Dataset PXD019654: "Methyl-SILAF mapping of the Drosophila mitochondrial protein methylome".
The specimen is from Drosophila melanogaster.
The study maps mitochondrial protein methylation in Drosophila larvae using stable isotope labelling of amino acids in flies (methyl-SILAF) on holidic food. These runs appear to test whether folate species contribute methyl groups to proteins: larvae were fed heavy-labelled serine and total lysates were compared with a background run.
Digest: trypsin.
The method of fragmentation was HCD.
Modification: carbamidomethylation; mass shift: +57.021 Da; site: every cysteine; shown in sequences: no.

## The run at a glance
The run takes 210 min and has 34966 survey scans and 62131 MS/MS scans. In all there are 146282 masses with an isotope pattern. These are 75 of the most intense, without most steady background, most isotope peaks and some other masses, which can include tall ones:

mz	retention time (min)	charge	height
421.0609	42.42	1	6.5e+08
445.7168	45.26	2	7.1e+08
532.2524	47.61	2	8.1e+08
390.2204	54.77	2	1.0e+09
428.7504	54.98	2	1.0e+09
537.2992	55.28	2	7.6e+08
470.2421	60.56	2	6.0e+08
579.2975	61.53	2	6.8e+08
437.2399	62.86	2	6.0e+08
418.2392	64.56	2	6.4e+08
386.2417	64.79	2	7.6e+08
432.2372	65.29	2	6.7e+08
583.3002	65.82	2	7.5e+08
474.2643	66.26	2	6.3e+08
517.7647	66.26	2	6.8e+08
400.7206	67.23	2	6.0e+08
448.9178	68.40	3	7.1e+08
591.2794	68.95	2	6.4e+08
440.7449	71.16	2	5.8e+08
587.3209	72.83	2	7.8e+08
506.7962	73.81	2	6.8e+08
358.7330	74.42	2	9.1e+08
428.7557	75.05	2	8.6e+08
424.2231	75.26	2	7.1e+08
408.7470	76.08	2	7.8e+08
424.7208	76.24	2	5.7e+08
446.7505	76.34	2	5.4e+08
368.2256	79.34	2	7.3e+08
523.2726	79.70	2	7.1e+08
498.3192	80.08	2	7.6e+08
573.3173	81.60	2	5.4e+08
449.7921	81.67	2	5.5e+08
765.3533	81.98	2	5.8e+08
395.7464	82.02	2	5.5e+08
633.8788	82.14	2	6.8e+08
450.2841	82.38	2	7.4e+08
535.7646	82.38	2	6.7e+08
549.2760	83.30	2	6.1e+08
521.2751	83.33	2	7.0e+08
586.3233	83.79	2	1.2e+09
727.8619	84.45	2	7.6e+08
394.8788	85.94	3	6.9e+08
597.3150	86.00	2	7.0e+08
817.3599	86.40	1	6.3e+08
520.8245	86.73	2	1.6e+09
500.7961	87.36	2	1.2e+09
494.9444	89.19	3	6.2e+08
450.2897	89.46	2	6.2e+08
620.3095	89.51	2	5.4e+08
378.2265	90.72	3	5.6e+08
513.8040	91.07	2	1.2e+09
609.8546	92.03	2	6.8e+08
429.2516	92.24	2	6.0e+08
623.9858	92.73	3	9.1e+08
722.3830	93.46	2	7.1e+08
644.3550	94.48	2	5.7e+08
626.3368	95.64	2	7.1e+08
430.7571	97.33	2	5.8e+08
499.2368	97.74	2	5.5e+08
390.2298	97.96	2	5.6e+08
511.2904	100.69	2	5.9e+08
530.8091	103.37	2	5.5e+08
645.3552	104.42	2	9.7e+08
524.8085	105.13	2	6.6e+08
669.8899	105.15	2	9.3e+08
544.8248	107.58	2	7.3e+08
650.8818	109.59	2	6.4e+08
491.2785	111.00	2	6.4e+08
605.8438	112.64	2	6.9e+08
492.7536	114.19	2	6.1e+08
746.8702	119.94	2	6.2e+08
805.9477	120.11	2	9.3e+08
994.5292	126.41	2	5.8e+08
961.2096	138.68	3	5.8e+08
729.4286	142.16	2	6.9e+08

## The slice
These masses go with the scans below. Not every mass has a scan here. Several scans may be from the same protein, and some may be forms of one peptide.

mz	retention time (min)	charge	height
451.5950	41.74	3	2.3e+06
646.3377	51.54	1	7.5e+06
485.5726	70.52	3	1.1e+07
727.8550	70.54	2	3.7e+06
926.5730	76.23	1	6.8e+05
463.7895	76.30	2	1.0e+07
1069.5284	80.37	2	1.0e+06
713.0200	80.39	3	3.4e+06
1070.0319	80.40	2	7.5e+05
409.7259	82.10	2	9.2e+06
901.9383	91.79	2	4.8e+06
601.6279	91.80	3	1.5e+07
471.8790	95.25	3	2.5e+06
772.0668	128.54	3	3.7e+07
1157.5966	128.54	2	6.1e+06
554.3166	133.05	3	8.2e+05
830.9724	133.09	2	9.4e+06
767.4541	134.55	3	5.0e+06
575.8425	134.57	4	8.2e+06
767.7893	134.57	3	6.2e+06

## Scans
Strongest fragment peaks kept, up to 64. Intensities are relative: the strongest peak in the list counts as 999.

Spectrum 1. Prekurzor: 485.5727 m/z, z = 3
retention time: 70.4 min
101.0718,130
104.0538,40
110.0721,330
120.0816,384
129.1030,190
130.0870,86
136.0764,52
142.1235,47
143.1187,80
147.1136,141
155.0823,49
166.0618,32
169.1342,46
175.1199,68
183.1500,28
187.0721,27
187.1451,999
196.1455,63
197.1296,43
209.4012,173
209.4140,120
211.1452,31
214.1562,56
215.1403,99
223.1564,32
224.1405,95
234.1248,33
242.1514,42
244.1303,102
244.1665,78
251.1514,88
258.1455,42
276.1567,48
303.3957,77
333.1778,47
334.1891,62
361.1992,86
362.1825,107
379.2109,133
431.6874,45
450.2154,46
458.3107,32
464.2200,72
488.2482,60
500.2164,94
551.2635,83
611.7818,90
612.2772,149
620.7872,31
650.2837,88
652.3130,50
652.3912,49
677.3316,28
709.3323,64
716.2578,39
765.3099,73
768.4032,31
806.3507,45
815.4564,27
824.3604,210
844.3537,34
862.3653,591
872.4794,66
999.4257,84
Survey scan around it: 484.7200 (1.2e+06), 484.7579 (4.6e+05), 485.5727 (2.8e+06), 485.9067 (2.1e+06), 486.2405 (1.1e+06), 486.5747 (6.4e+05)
Leading candidate: TIQLHPDGEMGEK, secure, 99%
From: Acylglycerol kinase, mitochondrial (Mulk, Q9VL10)
Fragment annotation: y1 = 147.1136, y2 = 276.1567, y3 = 333.1778, y4 = 464.2200, y6 = 650.2837, y7 = 765.3099, y8 = 862.3653, y8^2 = 431.6874, y9 = 999.4257, y9^2 = 500.2164, y11^2 = 620.7872, y12^2 = 677.3316, b2 = 215.1403, y1-H2O = 129.1030, y1-NH3 = 130.0870, y2-H2O = 258.1455, y8-H2O = 844.3537, y11-H2O^2 = 611.7818, y11-NH3^2 = 612.2772, b2-H2O = 197.1296, a2 = 187.1451, internal GE = 187.0721, internal IQ-CO = 214.1562, internal LH-CO = 223.1564, internal IQ = 242.1514, internal LH = 251.1514, internal QLH = 379.2109, immonium Q = 101.0718, immonium M = 104.0538, immonium H = 110.0721

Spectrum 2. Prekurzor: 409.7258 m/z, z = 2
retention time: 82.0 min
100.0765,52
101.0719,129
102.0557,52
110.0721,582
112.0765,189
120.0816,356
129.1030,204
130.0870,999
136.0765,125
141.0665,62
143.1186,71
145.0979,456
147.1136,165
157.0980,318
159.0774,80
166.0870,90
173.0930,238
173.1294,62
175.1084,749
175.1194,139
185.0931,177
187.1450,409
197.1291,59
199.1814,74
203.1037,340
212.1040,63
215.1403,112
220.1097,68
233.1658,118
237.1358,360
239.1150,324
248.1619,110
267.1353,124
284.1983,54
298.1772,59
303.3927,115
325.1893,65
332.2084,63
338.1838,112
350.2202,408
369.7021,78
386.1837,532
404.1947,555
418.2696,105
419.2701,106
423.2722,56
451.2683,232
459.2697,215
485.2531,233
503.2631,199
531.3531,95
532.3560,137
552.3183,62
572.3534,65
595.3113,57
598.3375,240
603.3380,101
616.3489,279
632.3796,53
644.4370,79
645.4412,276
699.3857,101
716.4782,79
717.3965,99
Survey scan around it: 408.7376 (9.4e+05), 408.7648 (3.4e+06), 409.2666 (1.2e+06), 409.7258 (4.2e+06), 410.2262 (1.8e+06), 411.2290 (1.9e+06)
Leading candidate: TTLVHTF, secure, 99%
From: a variant or close relative of Alcohol dehydrogenase (Adh, P00334)
Fragment annotation: y1 = 166.0870, y2 = 267.1353, y3 = 404.1947, y4 = 503.2631, y5 = 616.3489, y6 = 717.3965, b2 = 203.1037, b5 = 552.3183, y3-H2O = 386.1837, y4-H2O = 485.2531, y5-H2O = 598.3375, y6-H2O = 699.3857, b2-H2O = 185.0931, b3-H2O = 298.1772, a2 = 175.1084, internal VHT = 338.1838, internal LVH = 350.2202, internal TLVH = 451.2683, immonium H = 110.0721, immonium F = 120.0816

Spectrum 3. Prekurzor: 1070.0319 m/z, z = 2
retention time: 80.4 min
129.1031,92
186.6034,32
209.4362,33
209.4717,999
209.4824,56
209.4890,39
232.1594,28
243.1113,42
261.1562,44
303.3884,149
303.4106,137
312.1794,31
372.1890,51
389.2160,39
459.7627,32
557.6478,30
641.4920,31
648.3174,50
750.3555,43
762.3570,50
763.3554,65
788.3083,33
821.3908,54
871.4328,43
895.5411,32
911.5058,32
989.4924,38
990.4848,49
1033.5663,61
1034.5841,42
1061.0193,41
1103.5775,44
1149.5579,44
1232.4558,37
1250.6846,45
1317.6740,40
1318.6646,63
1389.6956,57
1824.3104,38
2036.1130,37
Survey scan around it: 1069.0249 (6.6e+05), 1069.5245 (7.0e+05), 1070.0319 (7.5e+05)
Leading candidate: KFEGSAEASQININCVQNK via the M+2 peak, favoured, 75%; alternatively KFEGSAEASQ(deam)ININCVQNK via the M+1 peak, outside chance, 10%
Deamidation and a 13C precursor both add about 1 Da.
From: Acylglycerol kinase, mitochondrial (Mulk, Q9VL10)
Fragment annotation for the first candidate: y2 = 261.1562, y3 = 389.2160, y5 = 648.3174, y6 = 762.3570, y8 = 989.4924, y11 = 1317.6740, y1-H2O = 129.1031, y3-NH3 = 372.1890, y13-H2O^2 = 750.3555, y6 13C = 763.3554

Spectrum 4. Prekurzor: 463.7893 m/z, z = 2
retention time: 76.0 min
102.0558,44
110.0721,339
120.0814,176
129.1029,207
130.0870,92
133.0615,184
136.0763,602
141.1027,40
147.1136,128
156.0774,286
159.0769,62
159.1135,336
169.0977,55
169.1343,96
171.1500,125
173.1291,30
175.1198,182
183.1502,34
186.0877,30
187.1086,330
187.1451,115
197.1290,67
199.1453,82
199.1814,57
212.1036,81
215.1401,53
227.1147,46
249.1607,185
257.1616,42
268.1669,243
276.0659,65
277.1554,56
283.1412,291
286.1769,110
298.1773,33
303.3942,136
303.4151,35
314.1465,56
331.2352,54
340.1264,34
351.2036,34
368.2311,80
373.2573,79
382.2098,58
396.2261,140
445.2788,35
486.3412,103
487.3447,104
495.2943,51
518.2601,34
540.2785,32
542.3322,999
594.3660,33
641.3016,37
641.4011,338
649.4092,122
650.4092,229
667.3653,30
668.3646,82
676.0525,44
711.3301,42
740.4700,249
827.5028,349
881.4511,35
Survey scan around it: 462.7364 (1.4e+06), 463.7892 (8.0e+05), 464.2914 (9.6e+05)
Leading candidate: VSVVPNAIK, secure, 99%
From: Acylglycerol kinase, mitochondrial (Mulk, Q9VL10)
Fragment annotation: y1 = 147.1136, y3 = 331.2352, y4 = 445.2788, y5 = 542.3322, y6 = 641.4011, y7 = 740.4700, y8 = 827.5028, b2 = 187.1086, b3 = 286.1769, y1-H2O = 129.1029, y1-NH3 = 130.0870, b2-H2O = 169.0977, b3-H2O = 268.1669, a2 = 159.1135, internal PNA = 283.1412, internal VPNA = 382.2098, internal PNAI = 396.2261

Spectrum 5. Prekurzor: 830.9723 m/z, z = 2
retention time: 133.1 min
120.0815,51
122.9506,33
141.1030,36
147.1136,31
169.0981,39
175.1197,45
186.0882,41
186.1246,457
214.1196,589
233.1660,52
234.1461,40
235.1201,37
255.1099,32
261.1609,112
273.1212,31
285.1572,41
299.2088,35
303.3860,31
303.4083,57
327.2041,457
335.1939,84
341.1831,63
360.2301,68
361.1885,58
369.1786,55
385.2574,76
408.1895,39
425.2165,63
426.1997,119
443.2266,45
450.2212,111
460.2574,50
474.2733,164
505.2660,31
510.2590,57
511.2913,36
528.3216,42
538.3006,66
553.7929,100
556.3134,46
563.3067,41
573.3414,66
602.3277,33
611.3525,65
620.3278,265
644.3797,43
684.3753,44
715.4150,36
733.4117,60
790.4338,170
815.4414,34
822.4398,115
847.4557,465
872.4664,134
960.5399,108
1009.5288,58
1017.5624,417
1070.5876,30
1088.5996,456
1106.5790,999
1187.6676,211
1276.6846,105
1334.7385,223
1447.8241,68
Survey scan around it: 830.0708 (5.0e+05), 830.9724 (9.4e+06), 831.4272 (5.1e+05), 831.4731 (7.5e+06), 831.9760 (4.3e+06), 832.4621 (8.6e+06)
Leading candidate: NVIFVAGLGGIGLDTSK, secure, 99%
From: Alcohol dehydrogenase (Adh, P00334)
Fragment annotation: y1 = 147.1136, y2 = 234.1461, y3 = 335.1939, y4 = 450.2212, y5 = 563.3067, y6 = 620.3278, y7 = 733.4117, y8 = 790.4338, y9 = 847.4557, y10 = 960.5399, y11 = 1017.5624, y12 = 1088.5996, y13 = 1187.6676, y14 = 1334.7385, y15 = 1447.8241, b2 = 214.1196, b3 = 327.2041, b4 = 474.2733, b5 = 573.3414, b6 = 644.3797, y12-H2O = 1070.5876, y15-H2O^2 = 715.4150, b5-NH3 = 556.3134, b7-NH3 = 684.3753, a2 = 186.1246, a3 = 299.2088, internal IF-CO = 233.1660, internal IF = 261.1609, internal GLGG = 285.1572, internal VIF = 360.2301, immonium F = 120.0815

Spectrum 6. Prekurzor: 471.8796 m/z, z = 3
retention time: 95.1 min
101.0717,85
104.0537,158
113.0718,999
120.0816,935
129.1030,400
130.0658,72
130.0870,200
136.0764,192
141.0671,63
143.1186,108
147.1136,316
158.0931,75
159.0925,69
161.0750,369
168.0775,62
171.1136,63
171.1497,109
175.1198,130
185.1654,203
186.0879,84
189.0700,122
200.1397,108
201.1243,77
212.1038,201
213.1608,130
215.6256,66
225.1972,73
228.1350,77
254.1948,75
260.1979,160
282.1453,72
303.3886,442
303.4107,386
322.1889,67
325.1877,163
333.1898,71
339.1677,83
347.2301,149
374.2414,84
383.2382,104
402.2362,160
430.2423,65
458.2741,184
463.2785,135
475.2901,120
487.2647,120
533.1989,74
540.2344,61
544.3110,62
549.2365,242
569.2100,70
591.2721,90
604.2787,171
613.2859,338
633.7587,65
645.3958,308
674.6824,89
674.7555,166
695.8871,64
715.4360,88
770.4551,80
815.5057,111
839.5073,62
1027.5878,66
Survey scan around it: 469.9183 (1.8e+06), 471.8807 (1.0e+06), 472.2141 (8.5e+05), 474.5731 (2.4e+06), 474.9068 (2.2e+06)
Leading candidate: no reliable match

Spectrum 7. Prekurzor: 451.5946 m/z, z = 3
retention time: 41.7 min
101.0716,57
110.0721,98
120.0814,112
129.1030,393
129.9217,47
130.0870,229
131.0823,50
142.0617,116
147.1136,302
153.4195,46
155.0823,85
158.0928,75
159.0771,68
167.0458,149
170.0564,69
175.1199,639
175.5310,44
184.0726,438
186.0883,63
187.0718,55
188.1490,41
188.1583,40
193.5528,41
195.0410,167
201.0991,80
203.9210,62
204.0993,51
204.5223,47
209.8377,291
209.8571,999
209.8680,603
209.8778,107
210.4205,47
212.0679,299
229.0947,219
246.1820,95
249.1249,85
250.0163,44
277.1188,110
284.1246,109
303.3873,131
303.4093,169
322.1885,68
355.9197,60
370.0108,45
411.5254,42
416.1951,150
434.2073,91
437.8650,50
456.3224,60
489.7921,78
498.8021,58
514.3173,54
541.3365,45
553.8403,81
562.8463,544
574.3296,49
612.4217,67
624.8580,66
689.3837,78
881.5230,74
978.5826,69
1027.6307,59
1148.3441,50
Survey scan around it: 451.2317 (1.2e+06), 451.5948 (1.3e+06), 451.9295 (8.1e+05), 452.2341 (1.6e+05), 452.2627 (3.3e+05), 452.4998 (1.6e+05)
Leading candidate: NNPGETKRPLVK, secure, 99%
From: Acylglycerol kinase, mitochondrial (Mulk, Q9VL10)
Fragment annotation: y1 = 147.1136, y2 = 246.1820, y4 = 456.3224, y5 = 612.4217, y9 = 1027.6307, y9^2 = 514.3173, y10^2 = 562.8463, b2 = 229.0947, y1-H2O = 129.1030, y1-NH3 = 130.0870, y10-H2O^2 = 553.8403, b2-NH3 = 212.0679, a2 = 201.0991, internal PGE = 284.1246

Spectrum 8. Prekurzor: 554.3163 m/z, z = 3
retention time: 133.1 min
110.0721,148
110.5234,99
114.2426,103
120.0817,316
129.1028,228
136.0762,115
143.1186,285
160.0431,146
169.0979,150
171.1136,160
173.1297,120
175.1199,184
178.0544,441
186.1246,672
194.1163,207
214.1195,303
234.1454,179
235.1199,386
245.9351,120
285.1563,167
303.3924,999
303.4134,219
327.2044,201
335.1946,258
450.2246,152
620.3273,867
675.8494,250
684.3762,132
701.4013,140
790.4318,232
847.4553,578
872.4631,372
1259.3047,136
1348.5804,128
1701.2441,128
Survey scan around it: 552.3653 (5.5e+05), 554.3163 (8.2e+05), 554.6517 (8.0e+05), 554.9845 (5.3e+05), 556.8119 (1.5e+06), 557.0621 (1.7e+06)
Same neutral mass as scan 5, in a different charge state and at about the same time. Shared peaks include that scan's b2, b3, y2, y3, y4, y6, y8 and y9.
Leading candidate: NVIFVAGLGGIGLDTSK, secure, 99%
From: Alcohol dehydrogenase (Adh, P00334)
Fragment annotation: y2 = 234.1454, y3 = 335.1946, y4 = 450.2246, y6 = 620.3273, y8 = 790.4318, y9 = 847.4553, b2 = 214.1195, b3 = 327.2044, b7 = 701.4013, y1-H2O = 129.1028, b7-NH3 = 684.3762, a2 = 186.1246, internal VA-CO = 143.1186, internal VA = 171.1136, internal GLGG = 285.1563, immonium F = 120.0817

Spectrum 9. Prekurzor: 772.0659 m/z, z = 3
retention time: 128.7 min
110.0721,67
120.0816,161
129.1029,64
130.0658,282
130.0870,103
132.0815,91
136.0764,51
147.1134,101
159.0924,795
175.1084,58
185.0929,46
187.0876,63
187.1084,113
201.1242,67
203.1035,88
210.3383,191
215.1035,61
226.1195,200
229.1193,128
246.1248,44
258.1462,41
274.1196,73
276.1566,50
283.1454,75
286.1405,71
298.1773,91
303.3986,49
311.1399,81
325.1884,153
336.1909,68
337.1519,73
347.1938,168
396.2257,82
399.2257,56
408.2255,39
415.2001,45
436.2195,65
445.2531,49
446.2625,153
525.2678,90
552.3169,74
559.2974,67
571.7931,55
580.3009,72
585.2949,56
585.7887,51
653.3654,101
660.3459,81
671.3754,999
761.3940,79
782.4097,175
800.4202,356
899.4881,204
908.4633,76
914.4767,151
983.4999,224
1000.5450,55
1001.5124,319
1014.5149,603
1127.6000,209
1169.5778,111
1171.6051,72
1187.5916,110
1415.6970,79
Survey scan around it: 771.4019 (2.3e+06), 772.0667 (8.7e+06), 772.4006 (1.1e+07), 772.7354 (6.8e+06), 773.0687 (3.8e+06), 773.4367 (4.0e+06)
Leading candidate: TTLVHTFNSWLDVEPQVAEK, secure, 99%
From: a variant or close relative of Alcohol dehydrogenase (Adh, P00334)
Fragment annotation: y1 = 147.1134, y2 = 276.1566, y3 = 347.1938, y4 = 446.2625, y6 = 671.3754, y6^2 = 336.1909, y8 = 899.4881, y9 = 1014.5149, y10 = 1127.6000, b2 = 203.1035, b5 = 552.3169, b6 = 653.3654, b8 = 914.4767, b9 = 1001.5124, b10 = 1187.5916, b12 = 1415.6970, y1-H2O = 129.1029, y1-NH3 = 130.0870, y2-H2O = 258.1462, b2-H2O = 185.0929, b3-H2O = 298.1773, b9-H2O = 983.4999, b10-H2O = 1169.5778, b10-H2O^2 = 585.2949, b10-NH3^2 = 585.7887, a2 = 175.1084, internal DV-CO = 187.1084, internal LD-CO = 201.1242, internal DV = 215.1035, internal PQ = 226.1195, internal LD = 229.1193, internal SW-CO = 246.1248, internal SW = 274.1196, internal PQV = 325.1884, internal PQVA = 396.2257, internal WLD = 415.2001, internal PQVAE = 525.2678, immonium H = 110.0721, immonium F = 120.0816, immonium W = 159.0924

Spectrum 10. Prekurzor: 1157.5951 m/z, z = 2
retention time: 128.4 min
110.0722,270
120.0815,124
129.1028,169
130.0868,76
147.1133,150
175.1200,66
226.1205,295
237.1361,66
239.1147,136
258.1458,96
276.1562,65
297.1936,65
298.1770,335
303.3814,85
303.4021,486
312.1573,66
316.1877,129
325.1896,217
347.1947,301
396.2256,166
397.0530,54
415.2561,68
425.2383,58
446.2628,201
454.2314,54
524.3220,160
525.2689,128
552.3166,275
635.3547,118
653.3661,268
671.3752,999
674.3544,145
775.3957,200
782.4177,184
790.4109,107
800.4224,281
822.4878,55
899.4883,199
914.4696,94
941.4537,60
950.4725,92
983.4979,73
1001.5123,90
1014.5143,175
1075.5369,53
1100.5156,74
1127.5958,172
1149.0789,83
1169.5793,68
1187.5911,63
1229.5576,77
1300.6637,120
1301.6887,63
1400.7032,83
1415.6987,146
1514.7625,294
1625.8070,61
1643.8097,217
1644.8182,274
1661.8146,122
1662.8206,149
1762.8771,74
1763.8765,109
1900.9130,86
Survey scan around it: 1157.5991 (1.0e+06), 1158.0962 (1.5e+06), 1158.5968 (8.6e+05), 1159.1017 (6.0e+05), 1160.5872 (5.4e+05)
Same neutral mass as scan 9, at another charge and at about the same time. The peaks in common include that scan's y1, y2, y3, y4, y6, y8, y9 and y10.
Leading candidate: TTLVHTFNSWLDVEPQVAEK, secure, 99%
From: a variant or close relative of Alcohol dehydrogenase (Adh, P00334)
Fragment annotation: y1 = 147.1133, y2 = 276.1562, y3 = 347.1947, y4 = 446.2628, y6 = 671.3752, y8 = 899.4883, y9 = 1014.5143, y10 = 1127.5958, y12 = 1400.7032, y14 = 1661.8146, y15 = 1762.8771, y16^2 = 950.4725, b3 = 316.1877, b4 = 415.2561, b5 = 552.3166, b6 = 653.3661, b7 = 800.4224, b8 = 914.4696, b9 = 1001.5123, b10 = 1187.5911, b11 = 1300.6637, b12 = 1415.6987, b13 = 1514.7625, b14 = 1643.8097, y1-H2O = 129.1028, y1-NH3 = 130.0868, y2-H2O = 258.1458, y14-NH3 = 1644.8182, y16-H2O^2 = 941.4537, b3-H2O = 298.1770, b6-H2O = 635.3547, b7-H2O = 782.4177, b9-H2O = 983.4979, b10-H2O = 1169.5793, b14-H2O = 1625.8070, b19-H2O^2 = 1075.5369, a5 = 524.3220, p-NH3^2 = 1149.0789, internal PQ = 226.1205, internal VH = 237.1361, internal HT = 239.1147, internal PQV = 325.1896, internal PQVA = 396.2256, internal VEPQ = 454.2314, internal PQVAE = 525.2689, immonium H = 110.0722, immonium F = 120.0815, y14 13C = 1662.8206, y15 13C = 1763.8765

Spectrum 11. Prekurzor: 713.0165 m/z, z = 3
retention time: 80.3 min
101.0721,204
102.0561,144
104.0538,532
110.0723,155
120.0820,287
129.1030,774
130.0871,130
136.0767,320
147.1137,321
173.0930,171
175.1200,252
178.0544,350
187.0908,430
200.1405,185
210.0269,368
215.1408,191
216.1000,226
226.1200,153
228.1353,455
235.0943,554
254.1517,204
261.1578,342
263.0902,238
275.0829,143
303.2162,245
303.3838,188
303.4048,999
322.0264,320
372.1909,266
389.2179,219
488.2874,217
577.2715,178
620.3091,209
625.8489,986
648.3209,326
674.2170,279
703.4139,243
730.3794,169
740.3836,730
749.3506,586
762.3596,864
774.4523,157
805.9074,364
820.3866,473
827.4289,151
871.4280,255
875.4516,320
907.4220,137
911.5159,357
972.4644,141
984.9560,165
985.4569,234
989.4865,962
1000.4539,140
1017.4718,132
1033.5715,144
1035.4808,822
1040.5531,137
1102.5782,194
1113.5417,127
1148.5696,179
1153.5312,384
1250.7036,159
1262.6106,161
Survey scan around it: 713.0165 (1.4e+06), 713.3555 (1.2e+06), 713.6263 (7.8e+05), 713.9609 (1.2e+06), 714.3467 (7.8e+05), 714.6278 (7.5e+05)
Leading candidate: KFEGSAEASQININCVQNK, secure, 99%
From: Acylglycerol kinase, mitochondrial (Mulk, Q9VL10)
Fragment annotation: y1 = 147.1137, y2 = 261.1578, y3 = 389.2179, y4 = 488.2874, y5 = 648.3209, y6 = 762.3596, y7 = 875.4516, y8 = 989.4865, y9 = 1102.5782, b6 = 620.3091, b7 = 749.3506, b8 = 820.3866, b9 = 907.4220, b10 = 1035.4808, b11 = 1148.5696, b12 = 1262.6106, y1-H2O = 129.1030, y1-NH3 = 130.0871, y3-NH3 = 372.1909, y8-NH3 = 972.4644, b10-H2O = 1017.4718, internal GSA = 216.1000, immonium Q = 101.0721, immonium E = 102.0561, immonium F = 120.0820

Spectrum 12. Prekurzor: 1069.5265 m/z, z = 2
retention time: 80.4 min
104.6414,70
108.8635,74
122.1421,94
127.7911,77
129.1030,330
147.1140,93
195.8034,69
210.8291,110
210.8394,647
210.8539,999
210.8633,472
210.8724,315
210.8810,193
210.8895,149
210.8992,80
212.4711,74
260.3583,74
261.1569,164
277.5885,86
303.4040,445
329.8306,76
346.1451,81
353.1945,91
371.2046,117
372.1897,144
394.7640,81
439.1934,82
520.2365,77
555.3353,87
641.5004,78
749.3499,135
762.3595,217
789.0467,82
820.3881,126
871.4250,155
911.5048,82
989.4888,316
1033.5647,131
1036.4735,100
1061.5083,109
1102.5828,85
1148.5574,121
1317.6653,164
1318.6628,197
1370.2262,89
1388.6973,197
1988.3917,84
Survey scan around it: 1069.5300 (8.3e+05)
Leading candidate: KFEGSAEASQININCVQNK via the M+1 peak, probable, 90%
From: Acylglycerol kinase, mitochondrial (Mulk, Q9VL10)
Fragment annotation: y1 = 147.1140, y2 = 261.1569, y6 = 762.3595, y8 = 989.4888, y9 = 1102.5828, y11 = 1317.6653, y12 = 1388.6973, b7 = 749.3499, b8 = 820.3881, b11 = 1148.5574, y1-H2O = 129.1030, y3-H2O = 371.2046, y3-NH3 = 372.1897, y11 13C = 1318.6628

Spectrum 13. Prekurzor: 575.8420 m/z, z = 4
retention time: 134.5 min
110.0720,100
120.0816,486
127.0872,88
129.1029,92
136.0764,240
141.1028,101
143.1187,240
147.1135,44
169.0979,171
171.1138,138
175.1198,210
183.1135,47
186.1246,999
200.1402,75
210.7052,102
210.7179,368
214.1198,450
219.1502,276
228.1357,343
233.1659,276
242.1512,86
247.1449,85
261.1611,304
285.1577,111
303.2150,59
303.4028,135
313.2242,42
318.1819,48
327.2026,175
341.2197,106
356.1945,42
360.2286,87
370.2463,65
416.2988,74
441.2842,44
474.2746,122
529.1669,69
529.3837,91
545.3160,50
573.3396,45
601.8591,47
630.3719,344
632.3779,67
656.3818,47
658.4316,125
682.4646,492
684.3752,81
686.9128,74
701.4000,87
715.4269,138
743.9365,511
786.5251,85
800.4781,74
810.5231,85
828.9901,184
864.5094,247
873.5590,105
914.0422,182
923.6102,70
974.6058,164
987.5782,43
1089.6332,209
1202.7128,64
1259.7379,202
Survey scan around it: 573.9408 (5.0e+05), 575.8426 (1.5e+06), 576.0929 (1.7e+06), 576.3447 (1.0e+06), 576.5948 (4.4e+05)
Relative to scan 5, the neutral mass is about 639.41 Da heavier. Shared peaks include that scan's b2, b3, b4 and b5. Shifted by that mass: that scan's y1 to 786.5251 (y6 here), y2 to 873.5590 (y7 here), y3 to 974.6058 (y8 here), y4 to 1089.6332 (y9 here), y5 to 1202.7128 (y10 here).
Leading candidate: NVIFVAGLGGIGLDTSKELLKR, secure, 99%
From: Alcohol dehydrogenase (Adh, P00334)
Fragment annotation: y1 = 175.1198, y2 = 303.2150, y3 = 416.2988, y4 = 529.3837, y5 = 658.4316, y6 = 786.5251, y7 = 873.5590, y8 = 974.6058, y9 = 1089.6332, y9^2 = 545.3160, y10 = 1202.7128, y10^2 = 601.8591, y11 = 1259.7379, y11^2 = 630.3719, y12^2 = 686.9128, y13^2 = 715.4269, y14^2 = 743.9365, y15^2 = 800.4781, y16^2 = 828.9901, y17^2 = 864.5094, y18^2 = 914.0422, y19^2 = 987.5782, b2 = 214.1198, b3 = 327.2026, b4 = 474.2746, b5 = 573.3396, b7 = 701.4000, y3-NH3^2 = 200.1402, b7-NH3 = 684.3752, a2 = 186.1246, internal VA-CO = 143.1187, internal VA = 171.1138, internal FV-CO = 219.1502, internal IF-CO = 233.1659, internal AGL = 242.1512, internal FV = 247.1449, internal IF = 261.1611, internal GLGG = 285.1577, internal FVA = 318.1819, internal VIF = 360.2286, immonium F = 120.0816
Another precursor seems to contribute: LNLQPLALLR/2 at m/z 575.87, with b2 = 228.1357, b3 = 341.2197, y6 = 682.4646, y7 = 810.5231, y8 = 923.6102

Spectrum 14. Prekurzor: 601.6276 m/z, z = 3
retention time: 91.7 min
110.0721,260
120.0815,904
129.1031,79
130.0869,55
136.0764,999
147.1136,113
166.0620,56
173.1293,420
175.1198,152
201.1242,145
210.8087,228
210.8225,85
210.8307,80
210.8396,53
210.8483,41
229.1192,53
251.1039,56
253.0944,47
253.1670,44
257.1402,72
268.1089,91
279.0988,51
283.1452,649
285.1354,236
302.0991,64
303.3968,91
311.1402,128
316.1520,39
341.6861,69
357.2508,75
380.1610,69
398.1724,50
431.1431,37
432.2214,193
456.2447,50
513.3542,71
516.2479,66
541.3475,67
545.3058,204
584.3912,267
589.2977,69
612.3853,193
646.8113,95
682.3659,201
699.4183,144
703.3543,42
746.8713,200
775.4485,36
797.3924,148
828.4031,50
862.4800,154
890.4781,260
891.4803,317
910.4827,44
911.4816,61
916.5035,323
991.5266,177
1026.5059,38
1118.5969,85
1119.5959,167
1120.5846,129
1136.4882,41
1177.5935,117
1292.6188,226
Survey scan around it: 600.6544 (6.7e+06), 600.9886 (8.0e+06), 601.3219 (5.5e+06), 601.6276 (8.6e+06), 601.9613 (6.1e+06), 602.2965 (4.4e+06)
Leading candidate: FYSIDGEEYDARPIK, secure, 99%
From: Acylglycerol kinase, mitochondrial (Mulk, Q9VL10)
Fragment annotation: y1 = 147.1136, y3 = 357.2508, y4 = 513.3542, y5 = 584.3912, y6 = 699.4183, y7 = 862.4800, y8 = 991.5266, y10 = 1177.5935, y10^2 = 589.2977, y11 = 1292.6188, y11^2 = 646.8113, y12^2 = 703.3543, y13^2 = 746.8713, y14^2 = 828.4031, b2 = 311.1402, b3 = 398.1724, y1-H2O = 129.1031, y1-NH3 = 130.0869, b3-H2O = 380.1610, a2 = 283.1452, internal SI-CO = 173.1293, internal SI = 201.1242, internal ID = 229.1192, internal YS = 251.1039, internal YD = 279.0988, internal DGE = 302.0991, internal SID = 316.1520, internal DGEE = 431.1431, immonium F = 120.0815, immonium Y = 136.0764
Another precursor seems to contribute: LRGTIAYDIDHIQER/3 at m/z 600.65, with y1 = 175.1198, y3 = 432.2214, b5 = 541.3475, y4 = 545.3058, b6 = 612.3853, y5 = 682.3659, b7 = 775.4485, y6 = 797.3924, b8 = 890.4781, y7 = 910.4827, b10 = 1118.5969

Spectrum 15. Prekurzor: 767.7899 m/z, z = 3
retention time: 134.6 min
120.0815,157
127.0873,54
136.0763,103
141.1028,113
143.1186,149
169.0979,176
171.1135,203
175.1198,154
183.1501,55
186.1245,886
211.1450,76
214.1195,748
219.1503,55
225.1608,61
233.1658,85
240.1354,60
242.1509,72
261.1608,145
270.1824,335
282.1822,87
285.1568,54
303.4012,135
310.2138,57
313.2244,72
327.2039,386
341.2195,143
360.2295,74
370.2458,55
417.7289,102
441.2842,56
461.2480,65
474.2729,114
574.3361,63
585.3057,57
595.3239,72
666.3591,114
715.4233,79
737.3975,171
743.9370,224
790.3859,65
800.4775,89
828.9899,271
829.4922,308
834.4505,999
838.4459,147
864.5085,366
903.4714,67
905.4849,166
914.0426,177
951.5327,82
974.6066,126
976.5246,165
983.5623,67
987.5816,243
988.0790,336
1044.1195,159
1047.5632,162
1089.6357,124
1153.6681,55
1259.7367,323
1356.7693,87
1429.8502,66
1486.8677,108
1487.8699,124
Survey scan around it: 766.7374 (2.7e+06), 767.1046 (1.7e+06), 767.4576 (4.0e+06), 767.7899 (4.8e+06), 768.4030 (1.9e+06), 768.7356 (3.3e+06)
Leading candidate: NVIFVAGLGGIGLDTSKELLKR via the M+1 peak, secure, 99%
From: Alcohol dehydrogenase (Adh, P00334)
Fragment annotation: y1 = 175.1198, y8 = 974.6066, y9 = 1089.6357, y11 = 1259.7367, y13 = 1429.8502, y13^2 = 715.4233, y14 = 1486.8677, y14^2 = 743.9370, y15^2 = 800.4775, y16^2 = 828.9899, y17^2 = 864.5085, y18^2 = 914.0426, y19^2 = 987.5816, y20^2 = 1044.1195, b2 = 214.1195, b3 = 327.2039, b4 = 474.2729, a2 = 186.1245, internal VA-CO = 143.1186, internal VA = 171.1135, internal IF-CO = 233.1658, internal AGL = 242.1509, internal IF = 261.1608, internal GLGG = 285.1568, internal VAGL = 341.2195, internal VIF = 360.2295, immonium F = 120.0815, y16^2 13C = 829.4922, y19^2 13C = 988.0790, y14 13C = 1487.8699

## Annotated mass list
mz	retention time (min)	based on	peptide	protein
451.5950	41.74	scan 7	NNPGETKRPLVK	Mulk
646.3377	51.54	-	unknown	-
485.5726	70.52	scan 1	TIQLHPDGEMGEK	Mulk
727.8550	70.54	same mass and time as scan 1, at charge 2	TIQLHPDGEMGEK	Mulk
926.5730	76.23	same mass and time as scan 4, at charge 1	VSVVPNAIK	Mulk
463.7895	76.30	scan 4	VSVVPNAIK	Mulk
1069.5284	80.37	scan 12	KFEGSAEASQININCVQNK via the M+1 peak	Mulk
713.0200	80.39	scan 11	KFEGSAEASQININCVQNK	Mulk
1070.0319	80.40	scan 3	KFEGSAEASQININCVQNK via the M+2 peak (uncertain)	Mulk
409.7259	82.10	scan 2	TTLVHTF	a variant or close relative of Adh
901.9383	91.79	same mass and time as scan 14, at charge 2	FYSIDGEEYDARPIK	Mulk
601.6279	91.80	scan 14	FYSIDGEEYDARPIK	Mulk
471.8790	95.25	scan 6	unknown	-
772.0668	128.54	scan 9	TTLVHTFNSWLDVEPQVAEK	a variant or close relative of Adh
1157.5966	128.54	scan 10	TTLVHTFNSWLDVEPQVAEK	a variant or close relative of Adh
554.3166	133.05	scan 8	NVIFVAGLGGIGLDTSK	Adh
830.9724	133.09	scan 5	NVIFVAGLGGIGLDTSK	Adh
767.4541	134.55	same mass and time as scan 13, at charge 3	NVIFVAGLGGIGLDTSKELLKR	Adh
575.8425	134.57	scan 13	NVIFVAGLGGIGLDTSKELLKR	Adh
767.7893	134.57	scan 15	NVIFVAGLGGIGLDTSKELLKR via the M+1 peak	Adh

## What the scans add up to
- Scans 1, 3, 4, 7, 11, 12 and 14: 5 peptides of Acylglycerol kinase, mitochondrial (Mulk, Q9VL10). These scans cover residues 291-302, 309-327 and 369-405 of its 408 residues.
- Scans 2, 5, 8, 9, 10, 13 and 15: 4 peptides of Alcohol dehydrogenase (Adh, P00334) or of its close relatives.